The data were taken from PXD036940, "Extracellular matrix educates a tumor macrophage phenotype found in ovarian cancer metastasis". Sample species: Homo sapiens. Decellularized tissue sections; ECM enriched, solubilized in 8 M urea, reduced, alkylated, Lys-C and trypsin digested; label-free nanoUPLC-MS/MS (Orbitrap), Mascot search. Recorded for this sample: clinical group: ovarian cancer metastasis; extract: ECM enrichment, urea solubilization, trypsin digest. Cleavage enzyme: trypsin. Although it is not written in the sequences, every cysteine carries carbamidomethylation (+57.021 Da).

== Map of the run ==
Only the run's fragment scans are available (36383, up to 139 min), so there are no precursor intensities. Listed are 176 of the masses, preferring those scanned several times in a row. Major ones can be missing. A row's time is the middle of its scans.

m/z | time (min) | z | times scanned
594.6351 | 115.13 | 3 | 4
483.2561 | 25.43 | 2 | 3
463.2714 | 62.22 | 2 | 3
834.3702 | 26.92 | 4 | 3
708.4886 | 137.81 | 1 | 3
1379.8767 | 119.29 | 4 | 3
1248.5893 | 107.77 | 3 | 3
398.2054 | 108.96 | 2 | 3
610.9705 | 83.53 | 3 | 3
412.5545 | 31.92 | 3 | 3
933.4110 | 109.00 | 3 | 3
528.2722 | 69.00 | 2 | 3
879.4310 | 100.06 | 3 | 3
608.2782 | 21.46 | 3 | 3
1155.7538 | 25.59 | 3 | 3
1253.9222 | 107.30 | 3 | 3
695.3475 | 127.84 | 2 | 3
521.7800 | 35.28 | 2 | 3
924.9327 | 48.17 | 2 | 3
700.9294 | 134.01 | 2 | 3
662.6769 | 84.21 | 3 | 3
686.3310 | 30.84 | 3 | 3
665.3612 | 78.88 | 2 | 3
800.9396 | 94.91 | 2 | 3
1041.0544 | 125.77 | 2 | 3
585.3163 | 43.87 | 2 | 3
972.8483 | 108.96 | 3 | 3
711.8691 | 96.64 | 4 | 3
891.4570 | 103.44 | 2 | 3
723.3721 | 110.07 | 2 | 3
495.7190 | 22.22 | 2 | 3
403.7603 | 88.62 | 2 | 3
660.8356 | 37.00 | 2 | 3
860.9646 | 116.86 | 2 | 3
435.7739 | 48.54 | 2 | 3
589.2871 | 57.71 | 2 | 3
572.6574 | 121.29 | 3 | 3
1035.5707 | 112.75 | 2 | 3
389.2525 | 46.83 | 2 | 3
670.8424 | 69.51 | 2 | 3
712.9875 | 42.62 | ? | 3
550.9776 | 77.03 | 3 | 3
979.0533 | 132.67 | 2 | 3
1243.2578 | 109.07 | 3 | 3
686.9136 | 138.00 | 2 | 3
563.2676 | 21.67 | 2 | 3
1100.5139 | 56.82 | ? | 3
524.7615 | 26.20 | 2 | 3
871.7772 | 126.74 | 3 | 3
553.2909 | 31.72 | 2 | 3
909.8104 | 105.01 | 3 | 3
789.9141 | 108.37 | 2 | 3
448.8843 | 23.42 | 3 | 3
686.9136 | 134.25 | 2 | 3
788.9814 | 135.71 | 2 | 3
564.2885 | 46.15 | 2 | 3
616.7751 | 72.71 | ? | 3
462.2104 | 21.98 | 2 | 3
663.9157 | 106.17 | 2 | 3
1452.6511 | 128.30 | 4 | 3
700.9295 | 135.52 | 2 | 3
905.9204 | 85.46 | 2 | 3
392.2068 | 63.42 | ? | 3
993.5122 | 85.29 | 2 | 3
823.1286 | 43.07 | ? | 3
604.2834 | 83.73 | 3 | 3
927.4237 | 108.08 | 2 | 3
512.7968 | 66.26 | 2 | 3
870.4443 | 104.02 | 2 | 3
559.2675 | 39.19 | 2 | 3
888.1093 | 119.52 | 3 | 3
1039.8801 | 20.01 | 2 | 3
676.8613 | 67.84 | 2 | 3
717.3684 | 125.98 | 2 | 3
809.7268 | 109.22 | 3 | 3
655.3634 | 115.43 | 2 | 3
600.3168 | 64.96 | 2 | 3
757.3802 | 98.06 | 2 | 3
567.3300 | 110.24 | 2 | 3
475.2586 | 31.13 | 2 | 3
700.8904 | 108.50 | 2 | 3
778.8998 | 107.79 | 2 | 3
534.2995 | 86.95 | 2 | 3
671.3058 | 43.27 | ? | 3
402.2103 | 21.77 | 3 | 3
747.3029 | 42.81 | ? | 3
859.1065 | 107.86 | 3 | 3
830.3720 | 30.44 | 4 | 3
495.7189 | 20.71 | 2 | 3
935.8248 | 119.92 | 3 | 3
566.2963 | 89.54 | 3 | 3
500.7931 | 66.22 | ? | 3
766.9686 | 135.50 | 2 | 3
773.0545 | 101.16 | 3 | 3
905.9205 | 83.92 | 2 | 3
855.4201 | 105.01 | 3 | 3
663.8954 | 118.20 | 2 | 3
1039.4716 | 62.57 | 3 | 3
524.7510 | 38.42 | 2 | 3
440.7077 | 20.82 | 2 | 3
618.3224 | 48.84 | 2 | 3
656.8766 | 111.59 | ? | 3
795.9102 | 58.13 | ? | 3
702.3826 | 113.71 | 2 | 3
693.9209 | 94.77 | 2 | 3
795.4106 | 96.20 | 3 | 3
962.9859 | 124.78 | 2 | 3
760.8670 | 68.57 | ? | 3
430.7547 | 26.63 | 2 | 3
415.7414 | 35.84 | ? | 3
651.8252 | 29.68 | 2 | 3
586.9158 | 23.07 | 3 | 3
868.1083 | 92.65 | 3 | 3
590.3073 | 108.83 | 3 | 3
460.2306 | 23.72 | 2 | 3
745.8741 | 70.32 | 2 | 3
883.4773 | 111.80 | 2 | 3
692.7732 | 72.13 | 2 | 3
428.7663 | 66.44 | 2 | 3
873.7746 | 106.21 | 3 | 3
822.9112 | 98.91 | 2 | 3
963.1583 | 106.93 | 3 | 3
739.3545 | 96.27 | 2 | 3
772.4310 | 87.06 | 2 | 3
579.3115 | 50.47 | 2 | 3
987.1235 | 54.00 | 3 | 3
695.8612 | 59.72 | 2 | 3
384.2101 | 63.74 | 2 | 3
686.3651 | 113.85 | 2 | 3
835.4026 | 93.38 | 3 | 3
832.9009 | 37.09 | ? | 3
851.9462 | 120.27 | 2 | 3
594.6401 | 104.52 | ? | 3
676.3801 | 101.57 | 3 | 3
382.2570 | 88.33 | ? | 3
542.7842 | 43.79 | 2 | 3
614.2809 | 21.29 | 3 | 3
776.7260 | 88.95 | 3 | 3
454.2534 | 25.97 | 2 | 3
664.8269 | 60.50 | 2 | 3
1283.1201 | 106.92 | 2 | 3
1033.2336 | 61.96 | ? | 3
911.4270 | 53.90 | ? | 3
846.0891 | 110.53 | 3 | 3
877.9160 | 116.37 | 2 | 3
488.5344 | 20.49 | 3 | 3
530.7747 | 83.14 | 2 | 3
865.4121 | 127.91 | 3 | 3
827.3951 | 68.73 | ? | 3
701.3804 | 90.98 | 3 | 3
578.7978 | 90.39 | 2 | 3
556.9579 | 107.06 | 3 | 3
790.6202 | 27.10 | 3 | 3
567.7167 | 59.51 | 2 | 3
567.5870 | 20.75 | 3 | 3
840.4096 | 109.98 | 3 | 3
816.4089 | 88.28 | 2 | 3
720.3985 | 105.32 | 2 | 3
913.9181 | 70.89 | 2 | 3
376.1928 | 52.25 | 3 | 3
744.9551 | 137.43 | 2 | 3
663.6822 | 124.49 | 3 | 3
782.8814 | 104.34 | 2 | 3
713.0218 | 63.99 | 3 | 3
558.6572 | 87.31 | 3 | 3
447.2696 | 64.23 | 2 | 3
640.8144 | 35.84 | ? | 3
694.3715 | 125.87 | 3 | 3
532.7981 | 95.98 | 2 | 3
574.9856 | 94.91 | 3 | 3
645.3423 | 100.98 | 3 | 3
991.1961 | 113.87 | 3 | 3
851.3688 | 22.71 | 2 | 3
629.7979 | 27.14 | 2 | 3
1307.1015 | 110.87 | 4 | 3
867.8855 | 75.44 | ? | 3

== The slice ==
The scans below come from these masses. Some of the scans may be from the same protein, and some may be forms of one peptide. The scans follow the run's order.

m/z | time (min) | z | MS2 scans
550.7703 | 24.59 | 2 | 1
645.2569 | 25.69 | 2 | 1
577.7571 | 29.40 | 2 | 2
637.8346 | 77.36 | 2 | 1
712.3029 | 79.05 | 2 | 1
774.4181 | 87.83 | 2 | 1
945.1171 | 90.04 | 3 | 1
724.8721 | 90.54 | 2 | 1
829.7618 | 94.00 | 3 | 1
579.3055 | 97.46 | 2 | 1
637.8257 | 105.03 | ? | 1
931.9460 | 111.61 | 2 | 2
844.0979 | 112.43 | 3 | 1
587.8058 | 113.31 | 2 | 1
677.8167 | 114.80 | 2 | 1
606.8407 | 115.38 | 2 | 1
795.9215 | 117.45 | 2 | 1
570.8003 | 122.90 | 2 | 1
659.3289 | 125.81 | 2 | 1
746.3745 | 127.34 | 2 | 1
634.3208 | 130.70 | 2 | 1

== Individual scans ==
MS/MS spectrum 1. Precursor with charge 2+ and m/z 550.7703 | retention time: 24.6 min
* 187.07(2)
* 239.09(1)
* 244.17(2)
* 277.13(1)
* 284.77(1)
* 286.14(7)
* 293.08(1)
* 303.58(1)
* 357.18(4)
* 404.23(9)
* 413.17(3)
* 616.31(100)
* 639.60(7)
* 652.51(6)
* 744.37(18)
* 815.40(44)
Suggested sequence: ADVAQPDQTR 99%
Source protein: rRNA 2'-O-methyltransferase fibrillarin (FBL, P22087)
Explained peaks: y3 = 404.23, y5 = 616.31, y6 = 744.37, y7 = 815.40, b2 = 187.07, b3 = 286.14, b4 = 357.18

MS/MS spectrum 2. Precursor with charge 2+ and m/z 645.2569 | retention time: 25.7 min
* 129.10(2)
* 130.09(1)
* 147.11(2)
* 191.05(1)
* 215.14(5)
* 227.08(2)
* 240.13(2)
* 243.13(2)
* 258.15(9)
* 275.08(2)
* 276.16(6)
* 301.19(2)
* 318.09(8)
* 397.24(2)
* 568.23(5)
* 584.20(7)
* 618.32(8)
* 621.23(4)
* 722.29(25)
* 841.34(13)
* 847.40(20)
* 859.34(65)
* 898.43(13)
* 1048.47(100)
Suggested sequence: [Carbamyl]-NCIHTDDDEK 90%
Source protein: Sulfide:quinone oxidoreductase, mitochondrial (SQOR, Q9Y6N5)
Explained peaks: y1 = 147.11, y2 = 276.16, y5 = 621.23, y6 = 722.29, y7 = 859.34, b2 = 318.09, b4 = 568.23, y1-H2O = 129.10, y1-NH3 = 130.09, y2-H2O = 258.15, y7-H2O = 841.34

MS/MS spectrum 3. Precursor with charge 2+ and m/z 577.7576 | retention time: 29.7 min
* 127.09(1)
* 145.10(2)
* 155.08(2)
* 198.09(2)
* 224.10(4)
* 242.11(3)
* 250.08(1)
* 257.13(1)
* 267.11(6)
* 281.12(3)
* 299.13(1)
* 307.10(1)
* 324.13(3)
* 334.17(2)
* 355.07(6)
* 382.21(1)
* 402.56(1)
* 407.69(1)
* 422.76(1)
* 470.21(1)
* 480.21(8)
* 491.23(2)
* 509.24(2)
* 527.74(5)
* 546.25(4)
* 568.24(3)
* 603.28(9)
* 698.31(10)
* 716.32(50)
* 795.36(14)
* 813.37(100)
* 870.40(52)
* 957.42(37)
Suggested sequence: no confident match

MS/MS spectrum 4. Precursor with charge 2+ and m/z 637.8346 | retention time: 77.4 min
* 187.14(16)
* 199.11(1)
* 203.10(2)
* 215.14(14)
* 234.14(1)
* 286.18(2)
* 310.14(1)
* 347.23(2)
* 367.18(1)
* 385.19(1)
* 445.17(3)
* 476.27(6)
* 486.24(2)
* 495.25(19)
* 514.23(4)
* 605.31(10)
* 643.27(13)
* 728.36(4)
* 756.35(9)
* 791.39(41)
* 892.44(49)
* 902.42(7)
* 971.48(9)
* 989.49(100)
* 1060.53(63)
Suggested sequence: TLAPTWEELSK 99%
Source protein: Thioredoxin domain-containing protein 5 (TXNDC5, Q8NBS9)
Explained peaks: y2 = 234.14, y3 = 347.23, y4 = 476.27, y5 = 605.31, y6 = 791.39, y7 = 892.44, y8 = 989.49, y8++ = 495.25, y9 = 1060.53, b2 = 215.14, b3 = 286.18, y8-H2O = 971.48, a2 = 187.14, int PT = 199.11, int PTW-H2O = 367.18, int PTW = 385.19, int WEE = 445.17, int PTWE = 514.23, int PTWEE = 643.27, int PTWEEL = 756.35

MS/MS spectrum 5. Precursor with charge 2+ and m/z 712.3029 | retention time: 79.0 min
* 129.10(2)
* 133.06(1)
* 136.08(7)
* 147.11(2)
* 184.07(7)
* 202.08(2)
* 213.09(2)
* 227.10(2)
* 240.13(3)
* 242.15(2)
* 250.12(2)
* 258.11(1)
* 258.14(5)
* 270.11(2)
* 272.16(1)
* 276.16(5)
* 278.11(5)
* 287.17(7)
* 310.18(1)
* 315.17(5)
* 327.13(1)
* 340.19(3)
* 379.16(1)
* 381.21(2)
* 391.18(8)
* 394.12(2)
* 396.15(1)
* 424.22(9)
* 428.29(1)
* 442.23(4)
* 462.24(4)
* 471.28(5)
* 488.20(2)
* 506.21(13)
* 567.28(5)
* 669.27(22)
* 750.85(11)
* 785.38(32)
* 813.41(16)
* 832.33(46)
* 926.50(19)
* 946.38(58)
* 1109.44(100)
Suggested sequence: [Carbamyl]-TGLYNYYDDEK 90%
Source protein: Serpin H1 (SERPINH1, P50454)
Explained peaks: y1 = 147.11, y2 = 276.16, y3 = 391.18, y4 = 506.21, y5 = 669.27, y6 = 832.33, y7 = 946.38, y8 = 1109.44, b2 = 202.08, b3 = 315.17, y1-H2O = 129.10, y2-H2O = 258.14, y4-H2O = 488.20, b2-H2O = 184.07, a3 = 287.17, int YN-CO = 250.12, int YN = 278.11, int YY = 327.13, int YDD = 394.12, imm Y = 136.08

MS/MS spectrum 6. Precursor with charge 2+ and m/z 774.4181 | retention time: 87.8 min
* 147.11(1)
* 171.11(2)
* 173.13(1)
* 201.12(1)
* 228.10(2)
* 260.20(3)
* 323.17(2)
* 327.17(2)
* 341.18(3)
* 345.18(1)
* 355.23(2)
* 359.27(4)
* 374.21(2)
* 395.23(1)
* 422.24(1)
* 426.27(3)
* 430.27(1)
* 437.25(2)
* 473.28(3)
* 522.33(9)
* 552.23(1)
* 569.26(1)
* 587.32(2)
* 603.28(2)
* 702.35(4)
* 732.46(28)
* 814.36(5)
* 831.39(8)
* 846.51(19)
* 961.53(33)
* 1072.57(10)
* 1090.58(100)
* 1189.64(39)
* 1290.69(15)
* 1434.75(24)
Suggested sequence: IGSTVEDNPLYVLK 99%
Source protein: Mast cell carboxypeptidase A (CPA3, P15088)
Explained peaks: y1 = 147.11, y2 = 260.20, y3 = 359.27, y4 = 522.33, y6 = 732.46, y7 = 846.51, y8 = 961.53, y9 = 1090.58, y10 = 1189.64, y11 = 1290.69, y13 = 1434.75, b2 = 171.11, y9-H2O = 1072.57, b4-H2O = 341.18, int TV-CO = 173.13, int TV = 201.12, int GSTV = 345.18, int PLY = 374.21, int PLYV = 473.28

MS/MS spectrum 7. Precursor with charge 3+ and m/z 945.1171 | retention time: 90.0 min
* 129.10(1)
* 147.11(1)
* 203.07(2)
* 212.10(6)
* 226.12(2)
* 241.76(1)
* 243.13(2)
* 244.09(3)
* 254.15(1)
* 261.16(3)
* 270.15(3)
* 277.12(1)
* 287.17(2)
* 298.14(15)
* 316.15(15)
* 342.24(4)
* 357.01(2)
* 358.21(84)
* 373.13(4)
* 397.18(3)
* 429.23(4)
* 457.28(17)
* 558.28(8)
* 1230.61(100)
Suggested sequence: DSLLEVNEESTVSEAGPNQTFEVPNK 90%
Source protein: Gamma-interferon-inducible protein 16 (IFI16, Q16666)
Explained peaks: y1 = 147.11, y2 = 261.16, y3 = 358.21, y4 = 457.28, y11 = 1230.61, b2 = 203.07, b3 = 316.15, b4 = 429.23, b5 = 558.28, y1-H2O = 129.10, b3-H2O = 298.14, int PN = 212.10, int AGP = 226.12, int LE = 243.13, int NE = 244.09, int FE = 277.12, int NEE = 373.13, int GPNQ = 397.18

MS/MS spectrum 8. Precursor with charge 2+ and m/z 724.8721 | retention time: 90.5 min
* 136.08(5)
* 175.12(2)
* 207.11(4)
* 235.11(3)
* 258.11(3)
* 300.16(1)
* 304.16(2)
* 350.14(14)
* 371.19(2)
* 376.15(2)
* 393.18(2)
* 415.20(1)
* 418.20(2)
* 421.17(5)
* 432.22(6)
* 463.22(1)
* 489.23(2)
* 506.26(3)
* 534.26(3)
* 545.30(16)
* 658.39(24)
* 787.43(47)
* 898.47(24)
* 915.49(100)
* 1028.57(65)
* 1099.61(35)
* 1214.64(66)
Suggested sequence: YADALQEIIQER 99%
Source protein: Sulfide:quinone oxidoreductase, mitochondrial (SQOR, Q9Y6N5)
Explained peaks: y1 = 175.12, y2 = 304.16, y3 = 432.22, y4 = 545.30, y5 = 658.39, y6 = 787.43, y7 = 915.49, y8 = 1028.57, y9 = 1099.61, y10 = 1214.64, b2 = 235.11, b3 = 350.14, b4 = 421.17, b5 = 534.26, y3-NH3 = 415.20, y7-NH3 = 898.47, a2 = 207.11, a4 = 393.18, a5 = 506.26, int QE = 258.11, int DAL = 300.16, int LQE = 371.19, imm Y = 136.08

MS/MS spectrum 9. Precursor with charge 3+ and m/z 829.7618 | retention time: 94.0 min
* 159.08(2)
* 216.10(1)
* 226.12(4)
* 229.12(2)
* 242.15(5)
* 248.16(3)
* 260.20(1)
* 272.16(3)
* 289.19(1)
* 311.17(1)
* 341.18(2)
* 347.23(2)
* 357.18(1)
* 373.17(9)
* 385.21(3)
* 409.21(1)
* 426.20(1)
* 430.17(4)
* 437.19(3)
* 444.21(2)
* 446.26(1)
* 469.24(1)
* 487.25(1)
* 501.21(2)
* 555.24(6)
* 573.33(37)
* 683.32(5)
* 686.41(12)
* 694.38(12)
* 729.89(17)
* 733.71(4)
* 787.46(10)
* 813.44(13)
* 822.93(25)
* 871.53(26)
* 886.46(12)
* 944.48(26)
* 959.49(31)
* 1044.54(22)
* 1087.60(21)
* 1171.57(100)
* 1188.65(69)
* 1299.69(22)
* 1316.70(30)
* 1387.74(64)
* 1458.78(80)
Suggested sequence: SALQSINEWAAQTTDGKLPEVTK 99%
Source protein: Serpin H1 (SERPINH1, P50454)
Explained peaks: y2 = 248.16, y3 = 347.23, y5 = 573.33, y6 = 686.41, y8 = 871.53, y10 = 1087.60, y11 = 1188.65, y12 = 1316.70, y13 = 1387.74, y13++ = 694.38, y14 = 1458.78, y14++ = 729.89, y15++ = 822.93, y17++ = 944.48, y19++ = 1044.54, b2 = 159.08, b3 = 272.16, b5 = 487.25, b11 = 1171.57, y12-NH3 = 1299.69, b5-H2O = 469.24, int QS = 216.10, int EV = 229.12, int LQ = 242.15, int INE = 357.18, int NEW = 430.17, int SINE = 444.21, int NEWA = 501.21

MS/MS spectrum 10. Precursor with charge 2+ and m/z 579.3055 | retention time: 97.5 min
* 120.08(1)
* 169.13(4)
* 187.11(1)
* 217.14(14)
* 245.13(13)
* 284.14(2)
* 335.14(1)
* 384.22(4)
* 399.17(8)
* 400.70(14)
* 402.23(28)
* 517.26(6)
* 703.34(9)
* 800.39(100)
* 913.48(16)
Suggested sequence: IMLPWDPTGK 99%
Source protein: Small ribosomal subunit protein uS3 (RPS3, P23396)
Explained peaks: y4 = 402.23, y5 = 517.26, y6 = 703.34, y7 = 800.39, y7++ = 400.70, y8 = 913.48, b2 = 245.13, y2-NH3 = 187.11, y4-H2O = 384.22, a2 = 217.14, int PW = 284.14, int PWD = 399.17

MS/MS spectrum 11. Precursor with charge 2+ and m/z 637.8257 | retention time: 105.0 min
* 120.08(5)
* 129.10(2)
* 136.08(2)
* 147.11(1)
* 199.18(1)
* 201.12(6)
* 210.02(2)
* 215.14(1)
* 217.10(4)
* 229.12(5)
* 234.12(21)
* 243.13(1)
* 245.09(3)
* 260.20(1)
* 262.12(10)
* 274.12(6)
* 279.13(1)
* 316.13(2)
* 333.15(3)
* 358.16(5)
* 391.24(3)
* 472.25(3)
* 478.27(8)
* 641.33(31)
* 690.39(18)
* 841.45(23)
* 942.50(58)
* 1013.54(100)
Suggested sequence: NFATSLYSMIK 99%
Source protein: Annexin A5 (ANXA5, P08758)
Explained peaks: y1 = 147.11, y2 = 260.20, y3 = 391.24, y4 = 478.27, y5 = 641.33, y7 = 841.45, y8 = 942.50, y9 = 1013.54, b2 = 262.12, b3 = 333.15, y1-H2O = 129.10, b2-NH3 = 245.09, b3-NH3 = 316.13, a2 = 234.12, int SL = 201.12, imm F = 120.08, imm Y = 136.08

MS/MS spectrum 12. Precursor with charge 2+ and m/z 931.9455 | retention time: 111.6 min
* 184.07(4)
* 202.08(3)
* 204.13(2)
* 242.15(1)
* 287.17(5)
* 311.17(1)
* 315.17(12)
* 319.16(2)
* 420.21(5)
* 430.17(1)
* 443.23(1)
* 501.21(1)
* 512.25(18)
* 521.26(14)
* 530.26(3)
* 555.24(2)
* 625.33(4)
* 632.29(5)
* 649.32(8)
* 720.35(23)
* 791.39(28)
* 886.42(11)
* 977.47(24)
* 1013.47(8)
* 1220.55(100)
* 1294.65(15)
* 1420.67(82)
Suggested sequence: [Carbamyl]-SALQSINEWAAQTTDGK 85%; something else 15%
Source protein: Serpin H1 (SERPINH1, P50454)
Explained peaks: y2 = 204.13, y3 = 319.16, y4 = 420.21, y5 = 521.26, y6 = 649.32, y7 = 720.35, y8 = 791.39, y9 = 977.47, y11 = 1220.55, y13 = 1420.67, b2 = 202.08, b3 = 315.17, b4 = 443.23, b5 = 530.26, b8 = 886.42, y6-NH3 = 632.29, b2-H2O = 184.07, b5-H2O = 512.25, b6-H2O = 625.33, a3 = 287.17, int LQ = 242.15, int NEW = 430.17

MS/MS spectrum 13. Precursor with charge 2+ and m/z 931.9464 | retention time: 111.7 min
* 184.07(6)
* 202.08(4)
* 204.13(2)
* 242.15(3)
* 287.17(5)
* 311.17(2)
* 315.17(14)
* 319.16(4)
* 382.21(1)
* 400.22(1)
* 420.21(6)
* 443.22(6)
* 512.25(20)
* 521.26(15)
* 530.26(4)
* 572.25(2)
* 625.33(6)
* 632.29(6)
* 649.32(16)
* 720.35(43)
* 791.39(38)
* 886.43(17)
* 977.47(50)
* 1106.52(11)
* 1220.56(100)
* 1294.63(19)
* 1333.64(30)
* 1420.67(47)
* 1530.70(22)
Same precursor as scan 12 and at about the same time. Shared peaks include that scan's y4, y5, y6, y7, y8, y9, y11 and y13.
Suggested sequence: [Carbamyl]-SALQSINEWAAQTTDGK 85%; something else 15%
Source protein: Serpin H1 (SERPINH1, P50454)
Explained peaks: y2 = 204.13, y3 = 319.16, y4 = 420.21, y5 = 521.26, y6 = 649.32, y7 = 720.35, y8 = 791.39, y9 = 977.47, y10 = 1106.52, y11 = 1220.56, y12 = 1333.64, y13 = 1420.67, b2 = 202.08, b3 = 315.17, b4 = 443.22, b5 = 530.26, b8 = 886.43, y6-NH3 = 632.29, b2-H2O = 184.07, b5-H2O = 512.25, b6-H2O = 625.33, a3 = 287.17, int LQ = 242.15, int ALQS = 400.22

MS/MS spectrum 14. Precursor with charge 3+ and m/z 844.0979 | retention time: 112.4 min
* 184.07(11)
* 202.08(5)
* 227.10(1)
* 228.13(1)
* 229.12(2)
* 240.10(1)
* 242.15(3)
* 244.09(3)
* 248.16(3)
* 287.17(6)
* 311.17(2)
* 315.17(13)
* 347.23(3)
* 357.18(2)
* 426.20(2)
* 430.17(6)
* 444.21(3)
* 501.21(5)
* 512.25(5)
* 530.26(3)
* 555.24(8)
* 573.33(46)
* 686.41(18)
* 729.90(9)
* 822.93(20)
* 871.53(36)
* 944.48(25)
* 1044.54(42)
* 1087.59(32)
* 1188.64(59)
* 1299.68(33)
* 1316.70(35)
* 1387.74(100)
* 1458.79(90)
Compared with scan 9, the neutral mass is about 43.01 Da heavier. The peaks in common include scan 9's y11, y12, y13, y14, y14++, y15++, y17++ and y19++. Moved by the same mass: scan 9's b2 to 202.08, b3 to 315.17, b5 to 530.26.
Suggested sequence: [Carbamyl]-SALQSINEWAAQTTDGKLPEVTK 80%; something else 20%
Source protein: Serpin H1 (SERPINH1, P50454), if the peptide is right
Explained peaks: y2 = 248.16, y3 = 347.23, y5 = 573.33, y6 = 686.41, y8 = 871.53, y10 = 1087.59, y11 = 1188.64, y12 = 1316.70, y13 = 1387.74, y14 = 1458.79, y14++ = 729.90, y15++ = 822.93, y17++ = 944.48, y19++ = 1044.54, b2 = 202.08, b3 = 315.17, b5 = 530.26, y12-NH3 = 1299.68, b2-H2O = 184.07, b4-NH3 = 426.20, b5-H2O = 512.25, int PE = 227.10, int IN = 228.13, int EV = 229.12, int LQ = 242.15, int NE = 244.09, int INE = 357.18, int NEW = 430.17, int SINE = 444.21, int NEWA = 501.21

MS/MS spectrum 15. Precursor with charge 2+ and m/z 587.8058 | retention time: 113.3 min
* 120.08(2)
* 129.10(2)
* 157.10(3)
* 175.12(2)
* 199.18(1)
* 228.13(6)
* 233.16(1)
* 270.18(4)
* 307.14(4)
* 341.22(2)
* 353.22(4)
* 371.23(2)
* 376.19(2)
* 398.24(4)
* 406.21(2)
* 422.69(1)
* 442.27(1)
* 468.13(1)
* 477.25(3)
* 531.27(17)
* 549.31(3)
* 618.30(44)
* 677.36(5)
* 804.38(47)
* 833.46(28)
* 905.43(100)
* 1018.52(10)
Suggested sequence: [Carbamyl]-LITWSPVCR 85%; something else 15%
Source protein: Glutathione peroxidase 1 (GPX1, P07203)
Explained peaks: y1 = 175.12, y4 = 531.27, y5 = 618.30, y6 = 804.38, y7 = 905.43, y8 = 1018.52, b1 = 157.10, b2 = 270.18, b3 = 371.23, b3-H2O = 353.22, a1 = 129.10

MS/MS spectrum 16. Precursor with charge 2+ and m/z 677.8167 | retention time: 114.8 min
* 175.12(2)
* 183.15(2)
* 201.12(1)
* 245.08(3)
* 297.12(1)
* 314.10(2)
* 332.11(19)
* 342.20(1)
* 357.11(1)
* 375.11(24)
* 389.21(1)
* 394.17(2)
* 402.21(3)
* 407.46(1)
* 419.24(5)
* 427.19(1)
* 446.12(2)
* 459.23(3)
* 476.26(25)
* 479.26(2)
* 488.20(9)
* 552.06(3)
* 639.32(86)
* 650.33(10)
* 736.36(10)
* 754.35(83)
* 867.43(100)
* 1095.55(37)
Suggested sequence: [Carbamyl]-SEDLLDYGPFR 80%; something else 20%
Source protein: Dolichyl-diphosphooligosaccharide--protein glycosyltransferase subunit 1 (RPN1, P04843), if the peptide is right
Explained peaks: y1 = 175.12, y3 = 419.24, y4 = 476.26, y5 = 639.32, y6 = 754.35, y7 = 867.43, y9 = 1095.55, b3 = 375.11, b4 = 488.20, y3-NH3 = 402.21, y4-NH3 = 459.23, b3-H2O = 357.11, int ED = 245.08, int DLL = 342.20

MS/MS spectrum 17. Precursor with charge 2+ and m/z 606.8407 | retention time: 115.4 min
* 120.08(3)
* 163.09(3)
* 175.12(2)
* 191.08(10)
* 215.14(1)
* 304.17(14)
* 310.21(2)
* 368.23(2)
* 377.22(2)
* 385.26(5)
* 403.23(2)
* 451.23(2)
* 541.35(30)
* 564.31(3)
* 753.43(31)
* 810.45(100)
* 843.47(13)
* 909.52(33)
Suggested sequence: [Carbamyl]-FLVGPDGVPLR 85%; something else 15%
Source protein: Glutathione peroxidase 1 (GPX1, P07203)
Explained peaks: y1 = 175.12, y3 = 385.26, y5 = 541.35, y7 = 753.43, y7++ = 377.22, y8 = 810.45, y9 = 909.52, b1 = 191.08, b2 = 304.17, b3 = 403.23, y3-NH3 = 368.23, a1 = 163.09, int VPL = 310.21, imm F = 120.08

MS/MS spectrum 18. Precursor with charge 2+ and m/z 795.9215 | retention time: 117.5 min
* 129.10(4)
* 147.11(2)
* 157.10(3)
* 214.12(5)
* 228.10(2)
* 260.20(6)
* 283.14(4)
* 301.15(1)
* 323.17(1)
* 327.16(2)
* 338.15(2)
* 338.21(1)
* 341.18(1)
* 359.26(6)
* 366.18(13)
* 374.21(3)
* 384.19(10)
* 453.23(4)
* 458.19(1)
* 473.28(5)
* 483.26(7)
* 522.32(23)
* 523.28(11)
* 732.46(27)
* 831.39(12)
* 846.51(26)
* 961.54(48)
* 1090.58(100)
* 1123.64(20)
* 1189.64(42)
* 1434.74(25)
Against scan 6, the neutral mass is about 43.01 Da heavier. The peaks in common include that scan's y3, y4, y6, y7, y8, y9, y10 and y13. Shifted by that mass: that scan's b2 to 214.12.
Suggested sequence: [Carbamyl]-IGSTVEDNPLYVLK 85%; something else 15%
Source protein: Mast cell carboxypeptidase A (CPA3, P15088)
Explained peaks: y1 = 147.11, y2 = 260.20, y3 = 359.26, y4 = 522.32, y6 = 732.46, y7 = 846.51, y8 = 961.54, y9 = 1090.58, y10 = 1189.64, y13 = 1434.74, b1 = 157.10, b2 = 214.12, b3 = 301.15, b3-H2O = 283.14, b4-H2O = 384.19, b5-H2O = 483.26, a1 = 129.10, int PLY = 374.21, int PLYV = 473.28

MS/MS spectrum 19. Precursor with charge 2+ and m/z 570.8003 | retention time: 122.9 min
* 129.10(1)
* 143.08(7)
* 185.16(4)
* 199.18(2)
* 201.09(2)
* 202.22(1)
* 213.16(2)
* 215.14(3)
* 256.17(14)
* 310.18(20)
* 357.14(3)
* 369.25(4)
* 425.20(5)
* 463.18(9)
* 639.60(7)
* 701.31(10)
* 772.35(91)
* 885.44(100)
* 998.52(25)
Suggested sequence: [Carbamyl]-VILAEFDYK 80%; something else 20%
Source protein: Sulfide:quinone oxidoreductase, mitochondrial (SQOR, Q9Y6N5), if the peptide is right
Explained peaks: y2 = 310.18, y3 = 425.20, y5 = 701.31, y6 = 772.35, y7 = 885.44, y8 = 998.52, b1 = 143.08, b2 = 256.17, b3 = 369.25, y1-H2O = 129.10, int AE = 201.09, int AEFD = 463.18

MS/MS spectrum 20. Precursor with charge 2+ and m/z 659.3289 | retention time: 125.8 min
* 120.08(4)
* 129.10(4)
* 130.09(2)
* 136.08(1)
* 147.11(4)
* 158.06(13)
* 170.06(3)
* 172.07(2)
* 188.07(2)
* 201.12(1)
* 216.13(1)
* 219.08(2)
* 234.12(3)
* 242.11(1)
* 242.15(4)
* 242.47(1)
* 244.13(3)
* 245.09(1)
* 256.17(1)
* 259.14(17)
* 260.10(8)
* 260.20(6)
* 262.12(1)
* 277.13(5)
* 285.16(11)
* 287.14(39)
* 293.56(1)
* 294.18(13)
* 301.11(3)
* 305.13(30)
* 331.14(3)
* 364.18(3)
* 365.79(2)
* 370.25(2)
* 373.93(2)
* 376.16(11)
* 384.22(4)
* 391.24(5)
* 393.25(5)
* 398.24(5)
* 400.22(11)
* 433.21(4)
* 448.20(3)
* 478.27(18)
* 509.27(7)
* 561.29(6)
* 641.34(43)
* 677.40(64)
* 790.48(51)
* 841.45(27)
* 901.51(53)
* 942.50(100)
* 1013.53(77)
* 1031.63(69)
Against scan 11, this peptide measures about 43.01 Da heavier. Recurring here: that scan's y1, y2, y3, y4, y5, y7, y8 and y9. Moved by the same mass: that scan's b2 to 305.13, b3 to 376.16.
Suggested sequence: [Carbamyl]-NFATSLYSMIK 90%
Source protein: Annexin A5 (ANXA5, P08758)
Explained peaks: y1 = 147.11, y2 = 260.20, y3 = 391.24, y4 = 478.27, y5 = 641.34, y7 = 841.45, y8 = 942.50, y9 = 1013.53, b1 = 158.06, b2 = 305.13, b3 = 376.16, y1-H2O = 129.10, y1-NH3 = 130.09, a2 = 277.13, int SL = 201.12, int SM = 219.08, imm F = 120.08, imm Y = 136.08

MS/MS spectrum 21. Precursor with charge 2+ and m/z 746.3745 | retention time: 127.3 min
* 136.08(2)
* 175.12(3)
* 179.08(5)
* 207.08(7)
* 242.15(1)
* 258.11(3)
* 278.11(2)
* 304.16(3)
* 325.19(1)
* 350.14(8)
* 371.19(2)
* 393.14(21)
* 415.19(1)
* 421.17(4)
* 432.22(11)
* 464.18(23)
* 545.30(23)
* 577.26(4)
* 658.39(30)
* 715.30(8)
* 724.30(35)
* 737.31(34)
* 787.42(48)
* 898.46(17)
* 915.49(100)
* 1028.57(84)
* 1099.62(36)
Against scan 8, the neutral mass is about 43.00 Da heavier. Recurring here: scan 8's y2, y3, y4, y5, y6, y7, y8 and y9. Moved by the same mass: that scan's b2 to 278.11, b3 to 393.14, b4 to 464.18, b5 to 577.26.
Suggested sequence: [Carbamyl]-YADALQEIIQER 90%
Source protein: Sulfide:quinone oxidoreductase, mitochondrial (SQOR, Q9Y6N5)
Explained peaks: y1 = 175.12, y2 = 304.16, y3 = 432.22, y4 = 545.30, y5 = 658.39, y6 = 787.42, y7 = 915.49, y8 = 1028.57, y9 = 1099.62, b1 = 207.08, b2 = 278.11, b3 = 393.14, b4 = 464.18, b5 = 577.26, y3-NH3 = 415.19, y7-NH3 = 898.46, a1 = 179.08, int LQ = 242.15, int QE = 258.11, int LQE = 371.19, imm Y = 136.08

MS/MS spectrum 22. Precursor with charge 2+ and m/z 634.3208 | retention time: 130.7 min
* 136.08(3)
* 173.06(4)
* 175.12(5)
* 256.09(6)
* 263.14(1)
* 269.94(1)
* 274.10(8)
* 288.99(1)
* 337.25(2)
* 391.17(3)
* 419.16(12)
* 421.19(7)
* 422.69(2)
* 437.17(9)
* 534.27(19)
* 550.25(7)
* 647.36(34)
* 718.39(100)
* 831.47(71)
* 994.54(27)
Suggested sequence: [Carbamyl]-ETYLAILMDR 90%
Source protein: Succinate--CoA ligase [GDP-forming] subunit beta, mitochondrial (SUCLG2, Q96I99)
Explained peaks: y1 = 175.12, y3 = 421.19, y4 = 534.27, y5 = 647.36, y6 = 718.39, y7 = 831.47, y8 = 994.54, b1 = 173.06, b2 = 274.10, b3 = 437.17, b4 = 550.25, b2-H2O = 256.09, b3-H2O = 419.16, imm Y = 136.08

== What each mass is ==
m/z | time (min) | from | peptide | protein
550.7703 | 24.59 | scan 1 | ADVAQPDQTR | FBL
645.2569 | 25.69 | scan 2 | [Carbamyl]-NCIHTDDDEK | SQOR
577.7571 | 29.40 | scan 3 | unassigned | -
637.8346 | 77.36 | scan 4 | TLAPTWEELSK | TXNDC5
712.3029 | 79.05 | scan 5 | [Carbamyl]-TGLYNYYDDEK | SERPINH1
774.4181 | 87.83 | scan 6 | IGSTVEDNPLYVLK | CPA3
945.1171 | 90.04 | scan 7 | DSLLEVNEESTVSEAGPNQTFEVPNK | IFI16
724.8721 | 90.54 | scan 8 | YADALQEIIQER | SQOR
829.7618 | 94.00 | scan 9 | SALQSINEWAAQTTDGKLPEVTK | SERPINH1
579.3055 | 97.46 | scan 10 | IMLPWDPTGK | RPS3
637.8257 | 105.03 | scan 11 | NFATSLYSMIK | ANXA5
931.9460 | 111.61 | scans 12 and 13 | [Carbamyl]-SALQSINEWAAQTTDGK | SERPINH1
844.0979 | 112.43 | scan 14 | [Carbamyl]-SALQSINEWAAQTTDGKLPEVTK (uncertain) | SERPINH1, if the peptide is right
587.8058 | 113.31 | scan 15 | [Carbamyl]-LITWSPVCR | GPX1
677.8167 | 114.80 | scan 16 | [Carbamyl]-SEDLLDYGPFR (uncertain) | RPN1, if the peptide is right
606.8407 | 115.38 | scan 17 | [Carbamyl]-FLVGPDGVPLR | GPX1
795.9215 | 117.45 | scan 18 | [Carbamyl]-IGSTVEDNPLYVLK | CPA3
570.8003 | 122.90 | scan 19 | [Carbamyl]-VILAEFDYK (uncertain) | SQOR, if the peptide is right
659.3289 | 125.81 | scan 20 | [Carbamyl]-NFATSLYSMIK | ANXA5
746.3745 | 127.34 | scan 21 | [Carbamyl]-YADALQEIIQER | SQOR
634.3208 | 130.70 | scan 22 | [Carbamyl]-ETYLAILMDR | SUCLG2

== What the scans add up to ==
- Scans 2, 8 and 21: 2 peptides of Sulfide:quinone oxidoreductase, mitochondrial (SQOR, Q9Y6N5). These scans cover residues 126-135 and 242-253 of its 450 residues. Scan 19 may belong here too.
- Scans 5, 9, 12 and 13: 3 peptides of Serpin H1 (SERPINH1, P50454). These scans cover residues 168-190 and 240-250 of its 418 residues. Scan 14 may belong here too.
- Scans 15 and 17: 2 peptides of Glutathione peroxidase 1 (GPX1, P07203). These scans cover residues 149-157 and 167-177 of its 203 residues.